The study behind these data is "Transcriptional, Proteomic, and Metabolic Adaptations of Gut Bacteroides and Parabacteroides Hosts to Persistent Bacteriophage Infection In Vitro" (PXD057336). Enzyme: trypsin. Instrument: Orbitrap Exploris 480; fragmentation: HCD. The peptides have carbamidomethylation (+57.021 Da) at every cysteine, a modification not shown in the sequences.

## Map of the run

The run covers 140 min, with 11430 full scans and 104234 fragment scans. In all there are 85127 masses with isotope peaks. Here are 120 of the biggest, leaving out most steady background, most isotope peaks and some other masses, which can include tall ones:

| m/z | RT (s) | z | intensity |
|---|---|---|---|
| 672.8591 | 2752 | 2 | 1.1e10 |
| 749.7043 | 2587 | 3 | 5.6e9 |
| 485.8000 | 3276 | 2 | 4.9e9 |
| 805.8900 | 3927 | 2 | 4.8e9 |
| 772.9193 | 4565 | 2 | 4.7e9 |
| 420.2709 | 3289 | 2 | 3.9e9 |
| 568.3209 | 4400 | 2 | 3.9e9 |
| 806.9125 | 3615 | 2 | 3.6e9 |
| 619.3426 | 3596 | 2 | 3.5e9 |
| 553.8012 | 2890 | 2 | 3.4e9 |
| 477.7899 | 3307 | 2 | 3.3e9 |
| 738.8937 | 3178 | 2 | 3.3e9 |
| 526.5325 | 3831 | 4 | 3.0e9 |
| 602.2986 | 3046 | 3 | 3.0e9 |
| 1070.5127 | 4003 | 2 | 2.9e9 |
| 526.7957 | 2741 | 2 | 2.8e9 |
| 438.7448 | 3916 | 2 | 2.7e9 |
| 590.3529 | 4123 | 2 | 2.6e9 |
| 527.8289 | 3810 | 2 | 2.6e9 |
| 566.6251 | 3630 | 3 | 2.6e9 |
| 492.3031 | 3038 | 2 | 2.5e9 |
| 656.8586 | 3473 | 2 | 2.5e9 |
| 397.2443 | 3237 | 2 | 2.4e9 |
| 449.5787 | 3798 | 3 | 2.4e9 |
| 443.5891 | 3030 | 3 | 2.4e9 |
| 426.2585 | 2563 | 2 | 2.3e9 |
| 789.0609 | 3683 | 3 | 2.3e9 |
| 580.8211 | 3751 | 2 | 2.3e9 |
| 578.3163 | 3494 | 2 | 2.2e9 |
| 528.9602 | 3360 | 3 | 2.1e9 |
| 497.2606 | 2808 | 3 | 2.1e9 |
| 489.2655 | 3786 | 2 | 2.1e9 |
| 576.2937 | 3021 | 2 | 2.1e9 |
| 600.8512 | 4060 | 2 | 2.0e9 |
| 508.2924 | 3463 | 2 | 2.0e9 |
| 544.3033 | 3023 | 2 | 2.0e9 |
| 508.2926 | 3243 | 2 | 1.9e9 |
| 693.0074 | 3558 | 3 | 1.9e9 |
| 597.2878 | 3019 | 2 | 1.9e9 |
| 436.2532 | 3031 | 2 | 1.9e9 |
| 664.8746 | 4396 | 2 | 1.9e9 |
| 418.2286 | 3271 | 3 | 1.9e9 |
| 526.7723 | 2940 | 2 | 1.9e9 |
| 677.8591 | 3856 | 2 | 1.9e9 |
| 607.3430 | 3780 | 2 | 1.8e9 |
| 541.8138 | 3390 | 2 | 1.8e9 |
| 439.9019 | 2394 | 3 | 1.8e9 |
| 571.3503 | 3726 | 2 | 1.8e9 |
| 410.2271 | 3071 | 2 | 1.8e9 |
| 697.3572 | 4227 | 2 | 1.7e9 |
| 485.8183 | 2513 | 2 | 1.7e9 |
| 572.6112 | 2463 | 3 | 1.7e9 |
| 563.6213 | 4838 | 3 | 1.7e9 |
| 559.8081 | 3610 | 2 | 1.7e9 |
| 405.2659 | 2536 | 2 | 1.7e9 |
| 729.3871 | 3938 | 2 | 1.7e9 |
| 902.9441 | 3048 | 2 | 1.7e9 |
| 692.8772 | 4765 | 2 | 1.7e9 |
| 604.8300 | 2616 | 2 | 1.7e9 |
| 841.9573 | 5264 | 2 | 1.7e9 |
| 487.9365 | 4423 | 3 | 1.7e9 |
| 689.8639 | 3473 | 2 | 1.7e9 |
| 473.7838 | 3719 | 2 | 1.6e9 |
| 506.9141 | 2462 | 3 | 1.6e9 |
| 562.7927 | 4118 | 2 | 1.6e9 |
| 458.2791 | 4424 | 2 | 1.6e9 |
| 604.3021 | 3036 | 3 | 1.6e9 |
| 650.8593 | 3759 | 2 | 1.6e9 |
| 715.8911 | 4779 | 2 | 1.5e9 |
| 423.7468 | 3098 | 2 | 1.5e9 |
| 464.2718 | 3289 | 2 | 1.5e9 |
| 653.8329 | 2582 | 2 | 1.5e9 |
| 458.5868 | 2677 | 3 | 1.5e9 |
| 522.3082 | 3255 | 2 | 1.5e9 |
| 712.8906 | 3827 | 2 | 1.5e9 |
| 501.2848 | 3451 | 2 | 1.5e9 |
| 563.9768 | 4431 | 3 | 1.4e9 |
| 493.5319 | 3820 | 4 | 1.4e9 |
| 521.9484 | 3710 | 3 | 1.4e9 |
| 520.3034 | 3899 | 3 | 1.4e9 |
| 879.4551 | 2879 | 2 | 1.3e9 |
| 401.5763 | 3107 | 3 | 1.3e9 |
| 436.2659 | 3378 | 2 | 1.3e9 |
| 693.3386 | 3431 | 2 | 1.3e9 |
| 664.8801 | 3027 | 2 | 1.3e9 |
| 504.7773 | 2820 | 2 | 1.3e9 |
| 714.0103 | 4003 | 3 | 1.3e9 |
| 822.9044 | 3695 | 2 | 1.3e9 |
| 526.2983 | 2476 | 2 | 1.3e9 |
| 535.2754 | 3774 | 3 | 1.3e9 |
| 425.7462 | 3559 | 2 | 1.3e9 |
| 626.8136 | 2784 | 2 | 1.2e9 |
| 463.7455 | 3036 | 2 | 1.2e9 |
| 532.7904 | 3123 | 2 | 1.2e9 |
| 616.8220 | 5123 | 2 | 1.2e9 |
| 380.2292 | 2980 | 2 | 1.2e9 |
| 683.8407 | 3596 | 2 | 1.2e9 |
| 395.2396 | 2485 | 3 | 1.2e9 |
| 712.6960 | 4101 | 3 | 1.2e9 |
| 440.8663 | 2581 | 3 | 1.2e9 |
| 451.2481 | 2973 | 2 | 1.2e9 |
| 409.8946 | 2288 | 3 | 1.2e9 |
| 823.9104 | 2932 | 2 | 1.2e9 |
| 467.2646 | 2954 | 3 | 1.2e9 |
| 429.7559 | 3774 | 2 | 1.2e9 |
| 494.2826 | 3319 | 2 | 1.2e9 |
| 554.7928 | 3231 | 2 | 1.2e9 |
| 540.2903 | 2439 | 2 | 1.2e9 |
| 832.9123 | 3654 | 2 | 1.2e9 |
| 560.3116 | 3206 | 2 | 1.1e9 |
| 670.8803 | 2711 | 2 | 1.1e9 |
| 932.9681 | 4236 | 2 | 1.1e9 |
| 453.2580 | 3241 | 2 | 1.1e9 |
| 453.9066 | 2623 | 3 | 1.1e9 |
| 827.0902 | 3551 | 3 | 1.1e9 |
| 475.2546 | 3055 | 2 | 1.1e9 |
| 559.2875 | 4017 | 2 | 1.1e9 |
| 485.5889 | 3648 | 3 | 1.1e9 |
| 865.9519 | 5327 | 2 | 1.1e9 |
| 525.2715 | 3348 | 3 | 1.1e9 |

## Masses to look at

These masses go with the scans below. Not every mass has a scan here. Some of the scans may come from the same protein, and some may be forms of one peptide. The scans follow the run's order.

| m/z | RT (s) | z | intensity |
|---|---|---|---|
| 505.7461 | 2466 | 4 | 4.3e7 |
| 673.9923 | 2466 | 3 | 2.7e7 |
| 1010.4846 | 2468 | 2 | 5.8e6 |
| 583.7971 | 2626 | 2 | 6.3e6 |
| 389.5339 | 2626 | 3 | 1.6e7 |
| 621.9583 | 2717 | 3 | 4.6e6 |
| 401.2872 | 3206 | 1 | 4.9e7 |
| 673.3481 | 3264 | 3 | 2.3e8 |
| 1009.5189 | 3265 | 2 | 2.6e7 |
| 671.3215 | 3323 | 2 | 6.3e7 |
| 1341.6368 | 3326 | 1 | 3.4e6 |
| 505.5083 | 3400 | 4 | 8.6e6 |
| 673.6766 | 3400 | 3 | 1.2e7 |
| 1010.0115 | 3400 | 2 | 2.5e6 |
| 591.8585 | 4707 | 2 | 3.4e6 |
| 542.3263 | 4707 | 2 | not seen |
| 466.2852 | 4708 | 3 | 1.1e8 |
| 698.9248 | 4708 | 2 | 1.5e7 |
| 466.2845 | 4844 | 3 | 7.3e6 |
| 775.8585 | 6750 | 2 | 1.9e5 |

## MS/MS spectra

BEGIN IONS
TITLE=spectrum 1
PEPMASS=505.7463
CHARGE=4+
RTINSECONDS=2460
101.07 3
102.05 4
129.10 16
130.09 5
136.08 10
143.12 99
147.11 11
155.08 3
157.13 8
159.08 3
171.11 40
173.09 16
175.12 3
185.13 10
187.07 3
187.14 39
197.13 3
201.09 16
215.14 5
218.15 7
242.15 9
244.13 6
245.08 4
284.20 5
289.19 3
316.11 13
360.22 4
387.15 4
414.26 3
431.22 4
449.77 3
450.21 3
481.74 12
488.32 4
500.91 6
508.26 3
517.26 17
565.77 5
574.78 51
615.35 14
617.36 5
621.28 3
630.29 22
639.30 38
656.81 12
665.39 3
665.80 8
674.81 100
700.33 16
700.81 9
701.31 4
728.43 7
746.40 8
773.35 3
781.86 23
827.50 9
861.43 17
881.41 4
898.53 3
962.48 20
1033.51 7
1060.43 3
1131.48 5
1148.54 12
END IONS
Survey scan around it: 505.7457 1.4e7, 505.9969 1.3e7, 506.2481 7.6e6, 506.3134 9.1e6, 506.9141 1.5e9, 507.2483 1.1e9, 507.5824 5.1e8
Suggested sequence: TISGVYSSESKNDSDFKR (confidence 90%)
From: methylmalonyl-CoA mutase (DWX27_18860, A0A3E4I5R5, Bacteroides intestinalis)
Fragment ions: 175.12 y(1), 881.41 y(7), 656.81 y(11)++, 700.33 y(12)++, 781.86 y(13)++, 215.14 b(2), 197.13 b(2)-H2O, 187.14 a(2), 102.05 immonium E, 136.08 immonium Y

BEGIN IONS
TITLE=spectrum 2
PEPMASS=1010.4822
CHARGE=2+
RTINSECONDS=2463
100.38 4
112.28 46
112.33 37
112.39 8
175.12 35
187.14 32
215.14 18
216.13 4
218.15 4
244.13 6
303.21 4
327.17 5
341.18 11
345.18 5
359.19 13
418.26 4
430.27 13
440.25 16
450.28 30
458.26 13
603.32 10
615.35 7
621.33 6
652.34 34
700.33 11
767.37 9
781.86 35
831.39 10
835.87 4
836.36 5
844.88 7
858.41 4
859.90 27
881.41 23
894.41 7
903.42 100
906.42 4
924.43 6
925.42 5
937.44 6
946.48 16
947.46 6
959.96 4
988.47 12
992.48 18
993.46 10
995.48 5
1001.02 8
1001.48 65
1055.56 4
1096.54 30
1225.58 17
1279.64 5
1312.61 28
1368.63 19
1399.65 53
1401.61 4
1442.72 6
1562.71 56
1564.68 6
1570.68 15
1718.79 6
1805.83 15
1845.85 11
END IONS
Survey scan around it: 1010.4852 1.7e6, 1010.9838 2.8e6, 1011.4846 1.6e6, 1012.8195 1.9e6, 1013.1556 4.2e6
Same neutral mass as scan 1, at another charge and at about the same time. Shared peaks include that scan's b(2), y(1), y(7), y(12)++ and y(13)++.
Suggested sequence: TISGVYSSESKNDSDFKR (confidence 99%)
From: methylmalonyl-CoA mutase (DWX27_18860, A0A3E4I5R5, Bacteroides intestinalis)
Fragment ions: 175.12 y(1), 303.21 y(2), 450.28 y(3), 652.34 y(5), 767.37 y(6), 881.41 y(7), 1096.54 y(9), 1225.58 y(10), 1312.61 y(11), 1399.65 y(12), 700.33 y(12)++, 1562.71 y(13), 781.86 y(13)++, 831.39 y(14)++, 1718.79 y(15), 859.90 y(15)++, 1805.83 y(16), 903.42 y(16)++, 959.96 y(17)++, 215.14 b(2), 359.19 b(4), 458.26 b(5), 621.33 b(6), 924.43 b(9), 1368.63 b(13), 1570.68 b(15), 1845.85 b(17), 992.48 y(8)-NH3, 894.41 y(16)-H2O++, 341.18 b(4)-H2O, 440.25 b(5)-H2O, 603.32 b(6)-H2O, 906.42 b(9)-H2O, 993.46 b(10)-H2O, 187.14 a(2), 430.27 a(5), 1001.48 parent-H2O++, 216.13 int. SK, 244.13 int. SGV, 327.17 int. ESK-H2O, 345.18 int. ESK

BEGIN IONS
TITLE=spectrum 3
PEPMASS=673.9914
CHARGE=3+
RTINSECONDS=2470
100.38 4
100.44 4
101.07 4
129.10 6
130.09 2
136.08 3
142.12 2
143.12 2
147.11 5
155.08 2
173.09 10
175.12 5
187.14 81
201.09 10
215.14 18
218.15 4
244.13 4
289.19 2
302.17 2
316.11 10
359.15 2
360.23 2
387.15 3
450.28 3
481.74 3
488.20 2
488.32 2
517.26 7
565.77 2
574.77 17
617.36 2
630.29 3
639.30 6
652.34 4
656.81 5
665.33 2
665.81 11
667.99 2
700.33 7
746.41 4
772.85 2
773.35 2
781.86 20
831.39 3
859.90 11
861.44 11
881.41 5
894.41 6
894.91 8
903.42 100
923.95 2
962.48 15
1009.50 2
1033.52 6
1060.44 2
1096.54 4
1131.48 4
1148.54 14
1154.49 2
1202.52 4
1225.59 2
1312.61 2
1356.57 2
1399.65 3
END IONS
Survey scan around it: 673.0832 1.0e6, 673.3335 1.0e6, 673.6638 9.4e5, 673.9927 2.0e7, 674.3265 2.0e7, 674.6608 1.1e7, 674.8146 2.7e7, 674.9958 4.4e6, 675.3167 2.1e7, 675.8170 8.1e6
Same neutral mass as scan 2, in a different charge state and at about the same time. The peaks in common include scan 2's y(10), y(11), y(12), y(12)++, y(13)++, y(14)++, y(15)++ and y(16)++.
Suggested sequence: TISGVYSSESKNDSDFKR (confidence 99%)
From: methylmalonyl-CoA mutase (DWX27_18860, A0A3E4I5R5, Bacteroides intestinalis)
Fragment ions: 175.12 y(1), 450.28 y(3), 652.34 y(5), 881.41 y(7), 1009.50 y(8), 1096.54 y(9), 1225.59 y(10), 1312.61 y(11), 656.81 y(11)++, 1399.65 y(12), 700.33 y(12)++, 781.86 y(13)++, 831.39 y(14)++, 859.90 y(15)++, 903.42 y(16)++, 215.14 b(2), 302.17 b(3), 772.85 y(13)-H2O++, 773.35 y(13)-NH3++, 894.41 y(16)-H2O++, 894.91 y(16)-NH3++, 187.14 a(2), 667.99 parent-H2O+++, 244.13 int. SGV, 136.08 immonium Y

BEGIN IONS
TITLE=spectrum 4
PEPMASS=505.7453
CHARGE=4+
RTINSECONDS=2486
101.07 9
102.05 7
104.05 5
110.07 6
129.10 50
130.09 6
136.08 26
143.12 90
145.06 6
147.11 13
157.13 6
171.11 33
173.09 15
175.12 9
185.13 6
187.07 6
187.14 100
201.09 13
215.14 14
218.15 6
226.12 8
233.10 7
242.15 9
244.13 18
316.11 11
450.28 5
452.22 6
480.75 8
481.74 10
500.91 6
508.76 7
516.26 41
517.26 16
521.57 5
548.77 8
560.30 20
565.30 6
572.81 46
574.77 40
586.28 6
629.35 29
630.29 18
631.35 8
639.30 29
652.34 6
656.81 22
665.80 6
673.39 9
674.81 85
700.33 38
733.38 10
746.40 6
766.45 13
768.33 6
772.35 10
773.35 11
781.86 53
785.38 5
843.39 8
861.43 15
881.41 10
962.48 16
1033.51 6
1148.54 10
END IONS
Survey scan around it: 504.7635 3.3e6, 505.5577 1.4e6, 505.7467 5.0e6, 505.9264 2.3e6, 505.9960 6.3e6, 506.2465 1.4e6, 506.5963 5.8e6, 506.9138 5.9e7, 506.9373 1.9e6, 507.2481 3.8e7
Same neutral mass as scan 3, in a different charge state and at about the same time. Shared peaks include scan 3's b(2), y(1), y(3), y(5), y(7), y(11)++, y(12)++ and y(13)++.
Suggested sequence: TISGVYSSESKNDSDFKR (confidence 99%)
From: methylmalonyl-CoA mutase (DWX27_18860, A0A3E4I5R5, Bacteroides intestinalis)
Fragment ions: 175.12 y(1), 450.28 y(3), 565.30 y(4), 652.34 y(5), 881.41 y(7), 548.77 y(9)++, 656.81 y(11)++, 700.33 y(12)++, 781.86 y(13)++, 521.57 y(13)+++, 215.14 b(2), 773.35 y(13)-NH3++, 187.14 a(2), 226.12 int. SGV-H2O, 244.13 int. SGV, 102.05 immonium E, 136.08 immonium Y

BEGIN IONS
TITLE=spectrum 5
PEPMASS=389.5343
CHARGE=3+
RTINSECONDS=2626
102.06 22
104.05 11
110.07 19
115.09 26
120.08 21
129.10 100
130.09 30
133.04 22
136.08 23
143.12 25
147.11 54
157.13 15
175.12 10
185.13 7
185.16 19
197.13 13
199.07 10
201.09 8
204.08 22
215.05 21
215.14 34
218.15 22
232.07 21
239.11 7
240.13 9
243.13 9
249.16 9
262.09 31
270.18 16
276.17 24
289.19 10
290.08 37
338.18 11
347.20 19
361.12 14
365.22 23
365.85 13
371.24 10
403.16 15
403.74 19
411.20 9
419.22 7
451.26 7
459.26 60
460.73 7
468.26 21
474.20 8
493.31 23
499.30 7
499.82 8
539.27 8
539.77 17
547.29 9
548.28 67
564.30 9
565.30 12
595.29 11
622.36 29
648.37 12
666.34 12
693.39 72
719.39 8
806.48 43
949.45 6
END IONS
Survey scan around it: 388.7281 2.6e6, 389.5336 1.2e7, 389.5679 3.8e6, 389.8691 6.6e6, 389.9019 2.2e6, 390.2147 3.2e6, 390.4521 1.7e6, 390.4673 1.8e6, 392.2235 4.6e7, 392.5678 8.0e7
Suggested sequence: ACELAEKFAK (confidence 99%)
From: methylmalonyl-CoA mutase (DWX27_18860, A0A3E4I5R5, Bacteroides intestinalis)
Fragment ions: 147.11 y(1), 218.15 y(2), 365.22 y(3), 493.31 y(4), 622.36 y(5), 693.39 y(6), 347.20 y(6)++, 806.48 y(7), 403.74 y(7)++, 468.26 y(8)++, 548.28 y(9)++, 365.85 y(9)+++, 232.07 b(2), 361.12 b(3), 474.20 b(4), 949.45 b(8), 129.10 y(1)-H2O, 130.09 y(1)-NH3, 459.26 y(8)-H2O++, 539.27 y(9)-H2O++, 539.77 y(9)-NH3++, 204.08 a(2), 157.13 int. LA-CO, 185.13 int. LA, 201.09 int. AE, 215.14 int. EL-CO, 243.13 int. EL, 262.09 int. CE-CO, 276.17 int. KF, 290.08 int. CE, 403.16 int. CEL, 102.06 immonium E, 120.08 immonium F, 133.04 immonium C(cam)

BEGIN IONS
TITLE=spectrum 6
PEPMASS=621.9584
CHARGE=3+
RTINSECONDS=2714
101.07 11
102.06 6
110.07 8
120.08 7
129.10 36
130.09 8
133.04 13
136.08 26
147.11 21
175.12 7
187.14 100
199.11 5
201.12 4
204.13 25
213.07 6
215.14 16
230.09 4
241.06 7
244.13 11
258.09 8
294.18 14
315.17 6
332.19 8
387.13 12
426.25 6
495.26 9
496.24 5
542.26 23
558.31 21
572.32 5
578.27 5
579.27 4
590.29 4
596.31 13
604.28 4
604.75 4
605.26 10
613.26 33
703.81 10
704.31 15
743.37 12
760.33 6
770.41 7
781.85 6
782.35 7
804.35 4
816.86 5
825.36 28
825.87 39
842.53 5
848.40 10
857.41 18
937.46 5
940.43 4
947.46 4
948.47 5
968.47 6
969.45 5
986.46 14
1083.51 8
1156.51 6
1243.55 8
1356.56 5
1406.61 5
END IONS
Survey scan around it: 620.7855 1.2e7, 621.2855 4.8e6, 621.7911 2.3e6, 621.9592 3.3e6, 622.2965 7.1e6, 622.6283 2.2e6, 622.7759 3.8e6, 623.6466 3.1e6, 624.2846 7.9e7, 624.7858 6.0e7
Relative to scan 2, this peptide measures about 156.10 Da lighter. Shared peaks include scan 2's b(2). Moved by the same mass: scan 2's y(2) to 147.11 (y(1) here), y(3) to 294.18 (y(2) here), y(5) to 496.24 (y(4) here), y(9) to 940.43 (y(8) here), y(11) to 1156.51 (y(10) here).
Suggested sequence: TISGVYSSESKNDSDFK (confidence 99%)
From: methylmalonyl-CoA mutase (DWX27_18860, A0A3E4I5R5, Bacteroides intestinalis)
Fragment ions: 147.11 y(1), 294.18 y(2), 496.24 y(4), 940.43 y(8), 1156.51 y(10), 1243.55 y(11), 1406.61 y(12), 703.81 y(12)++, 781.85 y(14)++, 825.36 y(15)++, 215.14 b(2), 129.10 y(1)-H2O, 130.09 y(1)-NH3, 816.86 y(15)-NH3++, 187.14 a(2), 244.13 int. SGV, 102.06 immonium E, 120.08 immonium F, 136.08 immonium Y, 704.31 y(12)++ iso1, 782.35 y(14)++ iso1
Probable co-eluting peptide: CPENFTYQGK (2+, m/z 622.27): 204.13 y(2), 258.09 b(2), 332.19 y(3), 387.13 b(3), 495.26 y(4), 743.37 y(6), 857.41 y(7), 986.46 y(8), 1083.51 y(9)

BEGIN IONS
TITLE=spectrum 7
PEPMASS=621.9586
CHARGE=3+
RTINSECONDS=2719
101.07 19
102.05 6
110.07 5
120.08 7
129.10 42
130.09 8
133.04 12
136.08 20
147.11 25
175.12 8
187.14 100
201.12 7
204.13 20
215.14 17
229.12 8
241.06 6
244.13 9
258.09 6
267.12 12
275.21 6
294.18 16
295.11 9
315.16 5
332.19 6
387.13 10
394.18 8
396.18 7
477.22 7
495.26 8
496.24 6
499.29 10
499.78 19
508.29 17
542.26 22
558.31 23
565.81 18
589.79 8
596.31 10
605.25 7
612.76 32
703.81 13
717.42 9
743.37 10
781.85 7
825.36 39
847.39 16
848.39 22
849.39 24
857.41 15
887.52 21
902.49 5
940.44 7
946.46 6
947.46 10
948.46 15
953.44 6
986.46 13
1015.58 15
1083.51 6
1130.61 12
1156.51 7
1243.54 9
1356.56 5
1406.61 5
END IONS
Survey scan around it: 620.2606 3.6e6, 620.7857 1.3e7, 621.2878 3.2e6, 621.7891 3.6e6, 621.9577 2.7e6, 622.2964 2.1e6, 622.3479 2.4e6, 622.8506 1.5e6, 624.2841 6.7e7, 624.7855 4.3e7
Same precursor as scan 6 and at about the same time. Recurring here: scan 6's y(4), y(8), y(10), y(11), y(12), y(12)++, y(14)++ and y(15)++.
Suggested sequence: TISGVYSSESKNDSDFK (confidence 99%)
From: methylmalonyl-CoA mutase (DWX27_18860, A0A3E4I5R5, Bacteroides intestinalis)
Fragment ions: 147.11 y(1), 294.18 y(2), 496.24 y(4), 940.44 y(8), 1156.51 y(10), 1243.54 y(11), 1406.61 y(12), 703.81 y(12)++, 781.85 y(14)++, 825.36 y(15)++, 215.14 b(2), 129.10 y(1)-H2O, 130.09 y(1)-NH3, 187.14 a(2), 244.13 int. SGV, 102.05 immonium E, 120.08 immonium F, 136.08 immonium Y
Probable co-eluting peptide: CPENFTYQGK (2+, m/z 622.27): 204.13 y(2), 258.09 b(2), 332.19 y(3), 387.13 b(3), 495.26 y(4), 596.31 y(5), 743.37 y(6), 857.41 y(7), 986.46 y(8), 1083.51 y(9)

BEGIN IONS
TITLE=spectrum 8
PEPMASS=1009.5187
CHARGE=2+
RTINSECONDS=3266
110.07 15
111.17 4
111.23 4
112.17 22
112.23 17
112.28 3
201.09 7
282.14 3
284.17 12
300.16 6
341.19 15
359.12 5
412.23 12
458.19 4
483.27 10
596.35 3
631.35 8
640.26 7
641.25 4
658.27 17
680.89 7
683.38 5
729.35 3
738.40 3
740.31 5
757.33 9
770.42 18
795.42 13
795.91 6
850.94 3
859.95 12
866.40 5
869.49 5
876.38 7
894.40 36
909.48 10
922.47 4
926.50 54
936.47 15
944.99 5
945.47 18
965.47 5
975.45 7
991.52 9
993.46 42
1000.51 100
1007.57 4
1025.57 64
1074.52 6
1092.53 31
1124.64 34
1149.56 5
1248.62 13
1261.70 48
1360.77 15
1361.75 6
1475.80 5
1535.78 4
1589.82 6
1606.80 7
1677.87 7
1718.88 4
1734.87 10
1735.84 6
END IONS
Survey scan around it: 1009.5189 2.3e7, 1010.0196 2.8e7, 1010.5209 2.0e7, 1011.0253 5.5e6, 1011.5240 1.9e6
Suggested sequence: EAVENDVHVVGVSSLAAGHK (confidence 99%)
From: methylmalonyl-CoA mutase (DWX27_18860, A0A3E4I5R5, Bacteroides intestinalis)
Fragment ions: 284.17 y(2), 341.19 y(3), 412.23 y(4), 483.27 y(5), 596.35 y(6), 683.38 y(7), 770.42 y(8), 869.49 y(9), 926.50 y(10), 1025.57 y(11), 1124.64 y(12), 1261.70 y(13), 631.35 y(13)++, 1360.77 y(14), 680.89 y(14)++, 1475.80 y(15), 738.40 y(15)++, 1589.82 y(16), 795.42 y(16)++, 1718.88 y(17), 859.95 y(17)++, 909.48 y(18)++, 944.99 y(19)++, 201.09 b(2), 300.16 b(3), 658.27 b(6), 757.33 b(7), 894.40 b(8), 993.46 b(9), 1092.53 b(10), 1149.56 b(11), 1248.62 b(12), 1535.78 b(15), 1606.80 b(16), 1734.87 b(18), 936.47 b(19)++, 1007.57 y(11)-H2O, 850.94 y(17)-H2O++, 282.14 b(3)-H2O, 640.26 b(6)-H2O, 641.25 b(6)-NH3, 740.31 b(7)-NH3, 876.38 b(8)-H2O, 975.45 b(9)-H2O, 1074.52 b(10)-H2O, 729.35 a(7), 866.40 a(8), 965.47 a(9), 1000.51 parent-H2O++, 359.12 int. END, 458.19 int. VEND, 110.07 immonium H

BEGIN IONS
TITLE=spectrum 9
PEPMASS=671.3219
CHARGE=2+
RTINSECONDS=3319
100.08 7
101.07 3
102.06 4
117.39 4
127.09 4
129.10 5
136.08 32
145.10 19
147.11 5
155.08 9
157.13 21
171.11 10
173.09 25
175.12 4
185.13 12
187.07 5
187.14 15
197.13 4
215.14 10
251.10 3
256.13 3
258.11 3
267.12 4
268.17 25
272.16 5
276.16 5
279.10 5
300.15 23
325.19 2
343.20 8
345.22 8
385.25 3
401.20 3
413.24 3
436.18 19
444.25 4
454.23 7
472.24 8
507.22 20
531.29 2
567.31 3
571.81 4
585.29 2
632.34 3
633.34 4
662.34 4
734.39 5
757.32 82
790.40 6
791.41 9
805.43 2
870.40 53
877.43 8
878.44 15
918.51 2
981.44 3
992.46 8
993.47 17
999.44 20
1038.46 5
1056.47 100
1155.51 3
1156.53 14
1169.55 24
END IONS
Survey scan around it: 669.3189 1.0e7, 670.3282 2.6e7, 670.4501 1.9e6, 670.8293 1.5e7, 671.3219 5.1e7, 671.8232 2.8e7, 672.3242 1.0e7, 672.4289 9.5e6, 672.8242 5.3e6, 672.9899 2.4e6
Suggested sequence: ATLGEISYACEK (confidence 99%)
From: methylmalonyl-CoA mutase (DWX27_18860, A0A3E4I5R5, Bacteroides intestinalis)
Fragment ions: 147.11 y(1), 276.16 y(2), 436.18 y(3), 507.22 y(4), 757.32 y(6), 870.40 y(7), 999.44 y(8), 1056.47 y(9), 1169.55 y(10), 173.09 b(2), 343.20 b(4), 472.24 b(5), 129.10 y(1)-H2O, 1038.46 y(9)-H2O, 155.08 b(2)-H2O, 268.17 b(3)-H2O, 325.19 b(4)-H2O, 454.23 b(5)-H2O, 567.31 b(6)-H2O, 145.10 a(2), 444.25 a(5), 171.11 int. LG, 187.07 int. GE, 187.14 int. TL-CO, 197.13 int. TL-H2O, 215.14 int. TL, 251.10 int. SY, 272.16 int. TLG, 300.15 int. LGE, 401.20 int. TLGE, 413.24 int. LGEI, 102.06 immonium E, 136.08 immonium Y
Probable co-eluting peptide: ALYDSGTTADGLR (2+, m/z 670.33): 175.12 y(1), 185.13 b(2), 345.22 y(3), 531.29 y(5), 632.34 y(6), 790.40 y(8), 877.43 y(9), 992.46 y(10)

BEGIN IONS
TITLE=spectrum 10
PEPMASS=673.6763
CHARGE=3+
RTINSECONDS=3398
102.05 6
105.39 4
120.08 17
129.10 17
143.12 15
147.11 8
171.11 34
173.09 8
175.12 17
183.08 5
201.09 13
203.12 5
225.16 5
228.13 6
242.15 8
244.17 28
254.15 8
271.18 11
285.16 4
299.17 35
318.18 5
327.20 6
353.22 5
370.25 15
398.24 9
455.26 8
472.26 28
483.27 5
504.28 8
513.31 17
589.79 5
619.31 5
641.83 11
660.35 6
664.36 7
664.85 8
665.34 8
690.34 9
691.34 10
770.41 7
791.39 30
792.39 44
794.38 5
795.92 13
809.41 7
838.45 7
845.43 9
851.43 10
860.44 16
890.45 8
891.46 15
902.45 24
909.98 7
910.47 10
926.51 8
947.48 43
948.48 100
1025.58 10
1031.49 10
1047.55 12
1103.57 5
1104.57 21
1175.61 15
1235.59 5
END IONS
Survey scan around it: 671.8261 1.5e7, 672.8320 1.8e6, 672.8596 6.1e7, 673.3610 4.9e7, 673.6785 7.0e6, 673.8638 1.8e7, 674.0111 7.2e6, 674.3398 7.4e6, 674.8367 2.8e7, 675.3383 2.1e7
Against scan 8, the neutral mass is about 0.98 Da heavier. The peaks in common include scan 8's b(2), y(5), y(8), y(10) and y(11). Moved by the same mass, divided by the ion's charge: scan 8's y(16)++ to 795.92, y(17)++ to 860.44, y(18)++ to 909.98.
Suggested sequence: EAVEN[+0.9840]DVHVVGVSSLAAGHK (confidence 85%)
From: methylmalonyl-CoA mutase (DWX27_18860, A0A3E4I5R5, Bacteroides intestinalis)
Fragment ions: 147.11 y(1), 483.27 y(5), 770.41 y(8), 926.51 y(10), 1025.58 y(11), 795.92 y(16)++, 860.44 y(17)++, 909.98 y(18)++, 201.09 b(2), 129.10 y(1)-H2O, 851.43 y(17)-H2O++, 183.08 b(2)-H2O, 102.05 a(1), 173.09 a(2), 910.47 y(18)++ iso1

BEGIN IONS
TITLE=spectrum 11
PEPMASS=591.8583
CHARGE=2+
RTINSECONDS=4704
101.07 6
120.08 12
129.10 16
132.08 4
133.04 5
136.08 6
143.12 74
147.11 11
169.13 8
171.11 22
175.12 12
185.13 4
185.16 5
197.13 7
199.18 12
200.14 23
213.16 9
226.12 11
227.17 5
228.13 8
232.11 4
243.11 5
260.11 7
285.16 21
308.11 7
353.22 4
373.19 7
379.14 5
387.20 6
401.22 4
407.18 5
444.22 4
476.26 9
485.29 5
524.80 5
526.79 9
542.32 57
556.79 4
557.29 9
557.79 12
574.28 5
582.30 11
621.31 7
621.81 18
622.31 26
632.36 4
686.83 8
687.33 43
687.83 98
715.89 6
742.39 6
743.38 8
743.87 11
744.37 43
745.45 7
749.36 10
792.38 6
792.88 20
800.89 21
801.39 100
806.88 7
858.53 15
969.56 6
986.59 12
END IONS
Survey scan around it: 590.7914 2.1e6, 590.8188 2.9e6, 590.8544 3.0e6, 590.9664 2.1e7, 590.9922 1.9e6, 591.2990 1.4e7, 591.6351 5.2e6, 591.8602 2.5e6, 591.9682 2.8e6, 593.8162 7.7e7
Suggested sequence: VPQIIDELKK (confidence 90%)
From: methylmalonyl-CoA mutase (DWX27_18860, A0A3E4I5R5, Bacteroides intestinalis)
Fragment ions: 147.11 y(1), 632.36 y(5), 858.53 y(7), 986.59 y(8), 542.32 y(9)++, 197.13 b(2), 129.10 y(1)-H2O, 969.56 y(8)-NH3, 485.29 y(8)-NH3++, 169.13 a(2), 101.07 immonium Q

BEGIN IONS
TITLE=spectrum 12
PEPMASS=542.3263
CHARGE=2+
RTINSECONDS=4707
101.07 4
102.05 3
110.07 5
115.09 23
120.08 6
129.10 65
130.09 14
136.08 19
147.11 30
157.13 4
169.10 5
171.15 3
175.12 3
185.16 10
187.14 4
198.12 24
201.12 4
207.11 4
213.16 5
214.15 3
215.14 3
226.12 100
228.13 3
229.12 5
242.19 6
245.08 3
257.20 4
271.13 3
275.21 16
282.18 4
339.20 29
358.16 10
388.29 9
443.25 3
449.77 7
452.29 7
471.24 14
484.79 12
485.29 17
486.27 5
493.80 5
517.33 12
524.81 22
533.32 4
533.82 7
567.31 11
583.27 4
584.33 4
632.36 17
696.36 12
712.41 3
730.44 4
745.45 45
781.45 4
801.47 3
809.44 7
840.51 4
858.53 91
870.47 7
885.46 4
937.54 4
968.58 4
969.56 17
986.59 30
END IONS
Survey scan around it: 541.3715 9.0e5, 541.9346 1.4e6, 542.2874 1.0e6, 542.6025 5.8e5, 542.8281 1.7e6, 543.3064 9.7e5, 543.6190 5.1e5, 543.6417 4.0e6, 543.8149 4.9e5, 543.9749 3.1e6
Relative to scan 11, this peptide measures about 99.06 Da lighter. The peaks in common include that scan's y(1), y(5), y(7) and y(8).
Suggested sequence: PQIIDELKK (confidence 99%)
From: methylmalonyl-CoA mutase (DWX27_18860, A0A3E4I5R5, Bacteroides intestinalis)
Fragment ions: 147.11 y(1), 275.21 y(2), 388.29 y(3), 517.33 y(4), 632.36 y(5), 745.45 y(6), 858.53 y(7), 986.59 y(8), 493.80 y(8)++, 226.12 b(2), 339.20 b(3), 452.29 b(4), 567.31 b(5), 696.36 b(6), 809.44 b(7), 937.54 b(8), 129.10 y(1)-H2O, 130.09 y(1)-NH3, 257.20 y(2)-H2O, 840.51 y(7)-H2O, 968.58 y(8)-H2O, 969.56 y(8)-NH3, 484.79 y(8)-H2O++, 485.29 y(8)-NH3++, 198.12 a(2), 781.45 a(7), 533.32 parent-H2O++, 533.82 parent-NH3++, 201.12 int. ID-CO, 229.12 int. ID, 242.19 int. LK, 245.08 int. DE, 358.16 int. IDE, 471.24 int. IIDE, 101.07 immonium Q, 102.05 immonium E

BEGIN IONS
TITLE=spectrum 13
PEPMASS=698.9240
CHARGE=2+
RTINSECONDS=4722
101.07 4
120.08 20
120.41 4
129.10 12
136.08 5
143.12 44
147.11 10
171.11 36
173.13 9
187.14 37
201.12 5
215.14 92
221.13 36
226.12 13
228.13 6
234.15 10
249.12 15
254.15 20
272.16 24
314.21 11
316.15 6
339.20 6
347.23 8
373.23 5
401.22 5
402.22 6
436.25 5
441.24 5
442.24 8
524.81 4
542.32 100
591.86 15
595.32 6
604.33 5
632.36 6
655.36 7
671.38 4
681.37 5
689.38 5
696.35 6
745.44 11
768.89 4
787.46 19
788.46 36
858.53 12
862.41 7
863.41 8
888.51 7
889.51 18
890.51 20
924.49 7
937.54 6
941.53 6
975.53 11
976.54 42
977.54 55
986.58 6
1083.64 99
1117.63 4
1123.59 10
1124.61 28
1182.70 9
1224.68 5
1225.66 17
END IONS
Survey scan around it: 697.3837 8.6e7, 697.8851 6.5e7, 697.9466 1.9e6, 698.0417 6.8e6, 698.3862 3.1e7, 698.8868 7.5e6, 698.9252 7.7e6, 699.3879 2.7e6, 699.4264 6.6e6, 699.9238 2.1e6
Against scan 11, the neutral mass is about 214.13 Da heavier. The two peak together, so the shorter may have broken off the longer in the ion source. Recurring here: scan 11's y(1), y(5), y(7), y(8) and y(9)++.
Suggested sequence: TLVPQIIDELKK (confidence 99%)
From: methylmalonyl-CoA mutase (DWX27_18860, A0A3E4I5R5, Bacteroides intestinalis)
Fragment ions: 147.11 y(1), 632.36 y(5), 745.44 y(6), 373.23 y(6)++, 858.53 y(7), 986.58 y(8), 1083.64 y(9), 542.32 y(9)++, 1182.70 y(10), 591.86 y(10)++, 215.14 b(2), 314.21 b(3), 129.10 y(1)-H2O, 187.14 a(2), 339.20 int. PQI, 696.35 int. PQIIDE, 101.07 immonium Q

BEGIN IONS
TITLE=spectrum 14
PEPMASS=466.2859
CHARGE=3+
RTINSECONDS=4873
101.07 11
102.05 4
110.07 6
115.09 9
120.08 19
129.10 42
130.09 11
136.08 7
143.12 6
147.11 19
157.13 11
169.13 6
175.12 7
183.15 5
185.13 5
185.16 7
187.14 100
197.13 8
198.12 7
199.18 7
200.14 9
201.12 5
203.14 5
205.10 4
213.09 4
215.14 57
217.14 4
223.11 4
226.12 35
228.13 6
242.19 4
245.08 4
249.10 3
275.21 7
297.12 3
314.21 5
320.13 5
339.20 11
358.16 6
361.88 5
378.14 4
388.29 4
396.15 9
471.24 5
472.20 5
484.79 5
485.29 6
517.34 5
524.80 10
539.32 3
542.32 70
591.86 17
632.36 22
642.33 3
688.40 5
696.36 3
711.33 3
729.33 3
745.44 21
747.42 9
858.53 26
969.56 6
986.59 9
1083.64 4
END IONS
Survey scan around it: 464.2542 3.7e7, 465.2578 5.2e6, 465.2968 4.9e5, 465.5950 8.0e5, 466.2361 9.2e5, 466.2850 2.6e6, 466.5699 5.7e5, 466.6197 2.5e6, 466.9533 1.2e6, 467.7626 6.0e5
The same neutral mass as scan 13, at another charge, but 3 min later. Recurring here: that scan's y(1), y(5), y(6), y(7), y(8), y(9), y(9)++ and y(10)++.
Suggested sequence: TLVPQIIDELKK (confidence 99%)
From: methylmalonyl-CoA mutase (DWX27_18860, A0A3E4I5R5, Bacteroides intestinalis)
Fragment ions: 147.11 y(1), 275.21 y(2), 388.29 y(3), 517.34 y(4), 632.36 y(5), 745.44 y(6), 858.53 y(7), 986.59 y(8), 1083.64 y(9), 542.32 y(9)++, 361.88 y(9)+++, 591.86 y(10)++, 215.14 b(2), 314.21 b(3), 539.32 b(5), 129.10 y(1)-H2O, 130.09 y(1)-NH3, 969.56 y(8)-NH3, 484.79 y(8)-H2O++, 485.29 y(8)-NH3++, 197.13 b(2)-H2O, 187.14 a(2), 198.12 int. PQ-CO, 226.12 int. PQ, 242.19 int. LK, 245.08 int. DE, 339.20 int. PQI, 358.16 int. IDE, 471.24 int. IIDE, 696.36 int. PQIIDE, 101.07 immonium Q, 102.05 immonium E

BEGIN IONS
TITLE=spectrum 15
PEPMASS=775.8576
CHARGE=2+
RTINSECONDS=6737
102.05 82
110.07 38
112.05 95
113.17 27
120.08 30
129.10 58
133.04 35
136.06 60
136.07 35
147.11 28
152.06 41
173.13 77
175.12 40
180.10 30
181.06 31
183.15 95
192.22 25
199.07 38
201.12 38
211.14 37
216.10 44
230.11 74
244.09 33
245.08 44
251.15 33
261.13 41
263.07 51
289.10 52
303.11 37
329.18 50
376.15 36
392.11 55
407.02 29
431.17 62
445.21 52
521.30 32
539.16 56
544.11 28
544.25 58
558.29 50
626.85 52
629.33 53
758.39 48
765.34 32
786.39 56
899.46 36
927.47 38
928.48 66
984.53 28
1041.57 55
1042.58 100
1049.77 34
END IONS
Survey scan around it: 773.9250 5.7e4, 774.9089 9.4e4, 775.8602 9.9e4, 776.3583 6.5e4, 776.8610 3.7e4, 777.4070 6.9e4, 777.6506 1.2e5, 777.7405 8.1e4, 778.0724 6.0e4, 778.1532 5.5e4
Suggested sequence: AACQILEILM[+15.9949]DEE (confidence 90%)
From: methylmalonyl-CoA mutase (DWX27_18860, A0A3E4I5R5, Bacteroides intestinalis)
Fragment ions: 539.16 y(4), 765.34 y(6), 303.11 b(3), 431.17 b(4), 544.25 b(5), 786.39 b(7), 899.46 b(8), 758.39 a(7), 102.05 immonium E, 133.04 immonium C(cam)

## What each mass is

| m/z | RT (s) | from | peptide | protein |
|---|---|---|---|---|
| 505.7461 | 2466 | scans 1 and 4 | TISGVYSSESKNDSDFKR | methylmalonyl-CoA mutase (A0A3E4I5R5) |
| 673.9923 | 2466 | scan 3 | TISGVYSSESKNDSDFKR | methylmalonyl-CoA mutase (A0A3E4I5R5) |
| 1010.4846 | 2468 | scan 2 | TISGVYSSESKNDSDFKR | methylmalonyl-CoA mutase (A0A3E4I5R5) |
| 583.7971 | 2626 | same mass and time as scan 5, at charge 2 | ACELAEKFAK | methylmalonyl-CoA mutase (A0A3E4I5R5) |
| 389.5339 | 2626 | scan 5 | ACELAEKFAK | methylmalonyl-CoA mutase (A0A3E4I5R5) |
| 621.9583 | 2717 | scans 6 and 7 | TISGVYSSESKNDSDFK | methylmalonyl-CoA mutase (A0A3E4I5R5) |
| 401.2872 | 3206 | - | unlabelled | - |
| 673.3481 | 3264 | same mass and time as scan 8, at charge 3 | EAVENDVHVVGVSSLAAGHK | methylmalonyl-CoA mutase (A0A3E4I5R5) |
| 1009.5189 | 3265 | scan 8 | EAVENDVHVVGVSSLAAGHK | methylmalonyl-CoA mutase (A0A3E4I5R5) |
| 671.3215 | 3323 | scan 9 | ATLGEISYACEK | methylmalonyl-CoA mutase (A0A3E4I5R5) |
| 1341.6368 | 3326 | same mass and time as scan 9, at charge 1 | ATLGEISYACEK | methylmalonyl-CoA mutase (A0A3E4I5R5) |
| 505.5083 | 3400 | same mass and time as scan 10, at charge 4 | EAVEN[+0.9840]DVHVVGVSSLAAGHK | methylmalonyl-CoA mutase (A0A3E4I5R5) |
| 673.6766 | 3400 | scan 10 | EAVEN[+0.9840]DVHVVGVSSLAAGHK | methylmalonyl-CoA mutase (A0A3E4I5R5) |
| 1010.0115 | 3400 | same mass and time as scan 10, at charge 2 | EAVEN[+0.9840]DVHVVGVSSLAAGHK | methylmalonyl-CoA mutase (A0A3E4I5R5) |
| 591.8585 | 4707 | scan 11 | VPQIIDELKK | methylmalonyl-CoA mutase (A0A3E4I5R5) |
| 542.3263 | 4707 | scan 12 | PQIIDELKK | methylmalonyl-CoA mutase (A0A3E4I5R5) |
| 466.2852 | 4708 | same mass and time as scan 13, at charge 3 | TLVPQIIDELKK | methylmalonyl-CoA mutase (A0A3E4I5R5) |
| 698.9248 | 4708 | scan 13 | TLVPQIIDELKK | methylmalonyl-CoA mutase (A0A3E4I5R5) |
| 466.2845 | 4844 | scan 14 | TLVPQIIDELKK | methylmalonyl-CoA mutase (A0A3E4I5R5) |
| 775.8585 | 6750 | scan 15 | AACQILEILM[+15.9949]DEE | methylmalonyl-CoA mutase (A0A3E4I5R5) |

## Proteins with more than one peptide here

- Scans 1, 2, 3, 4, 5, 6, 7, 8, 9, 10, 11, 12, 13, 14 and 15: 9 peptides of methylmalonyl-CoA mutase (DWX27_18860, A0A3E4I5R5, Bacteroides intestinalis). These scans cover residues 532-543, 554-581, 632-663 and 703-715 of its 715 residues.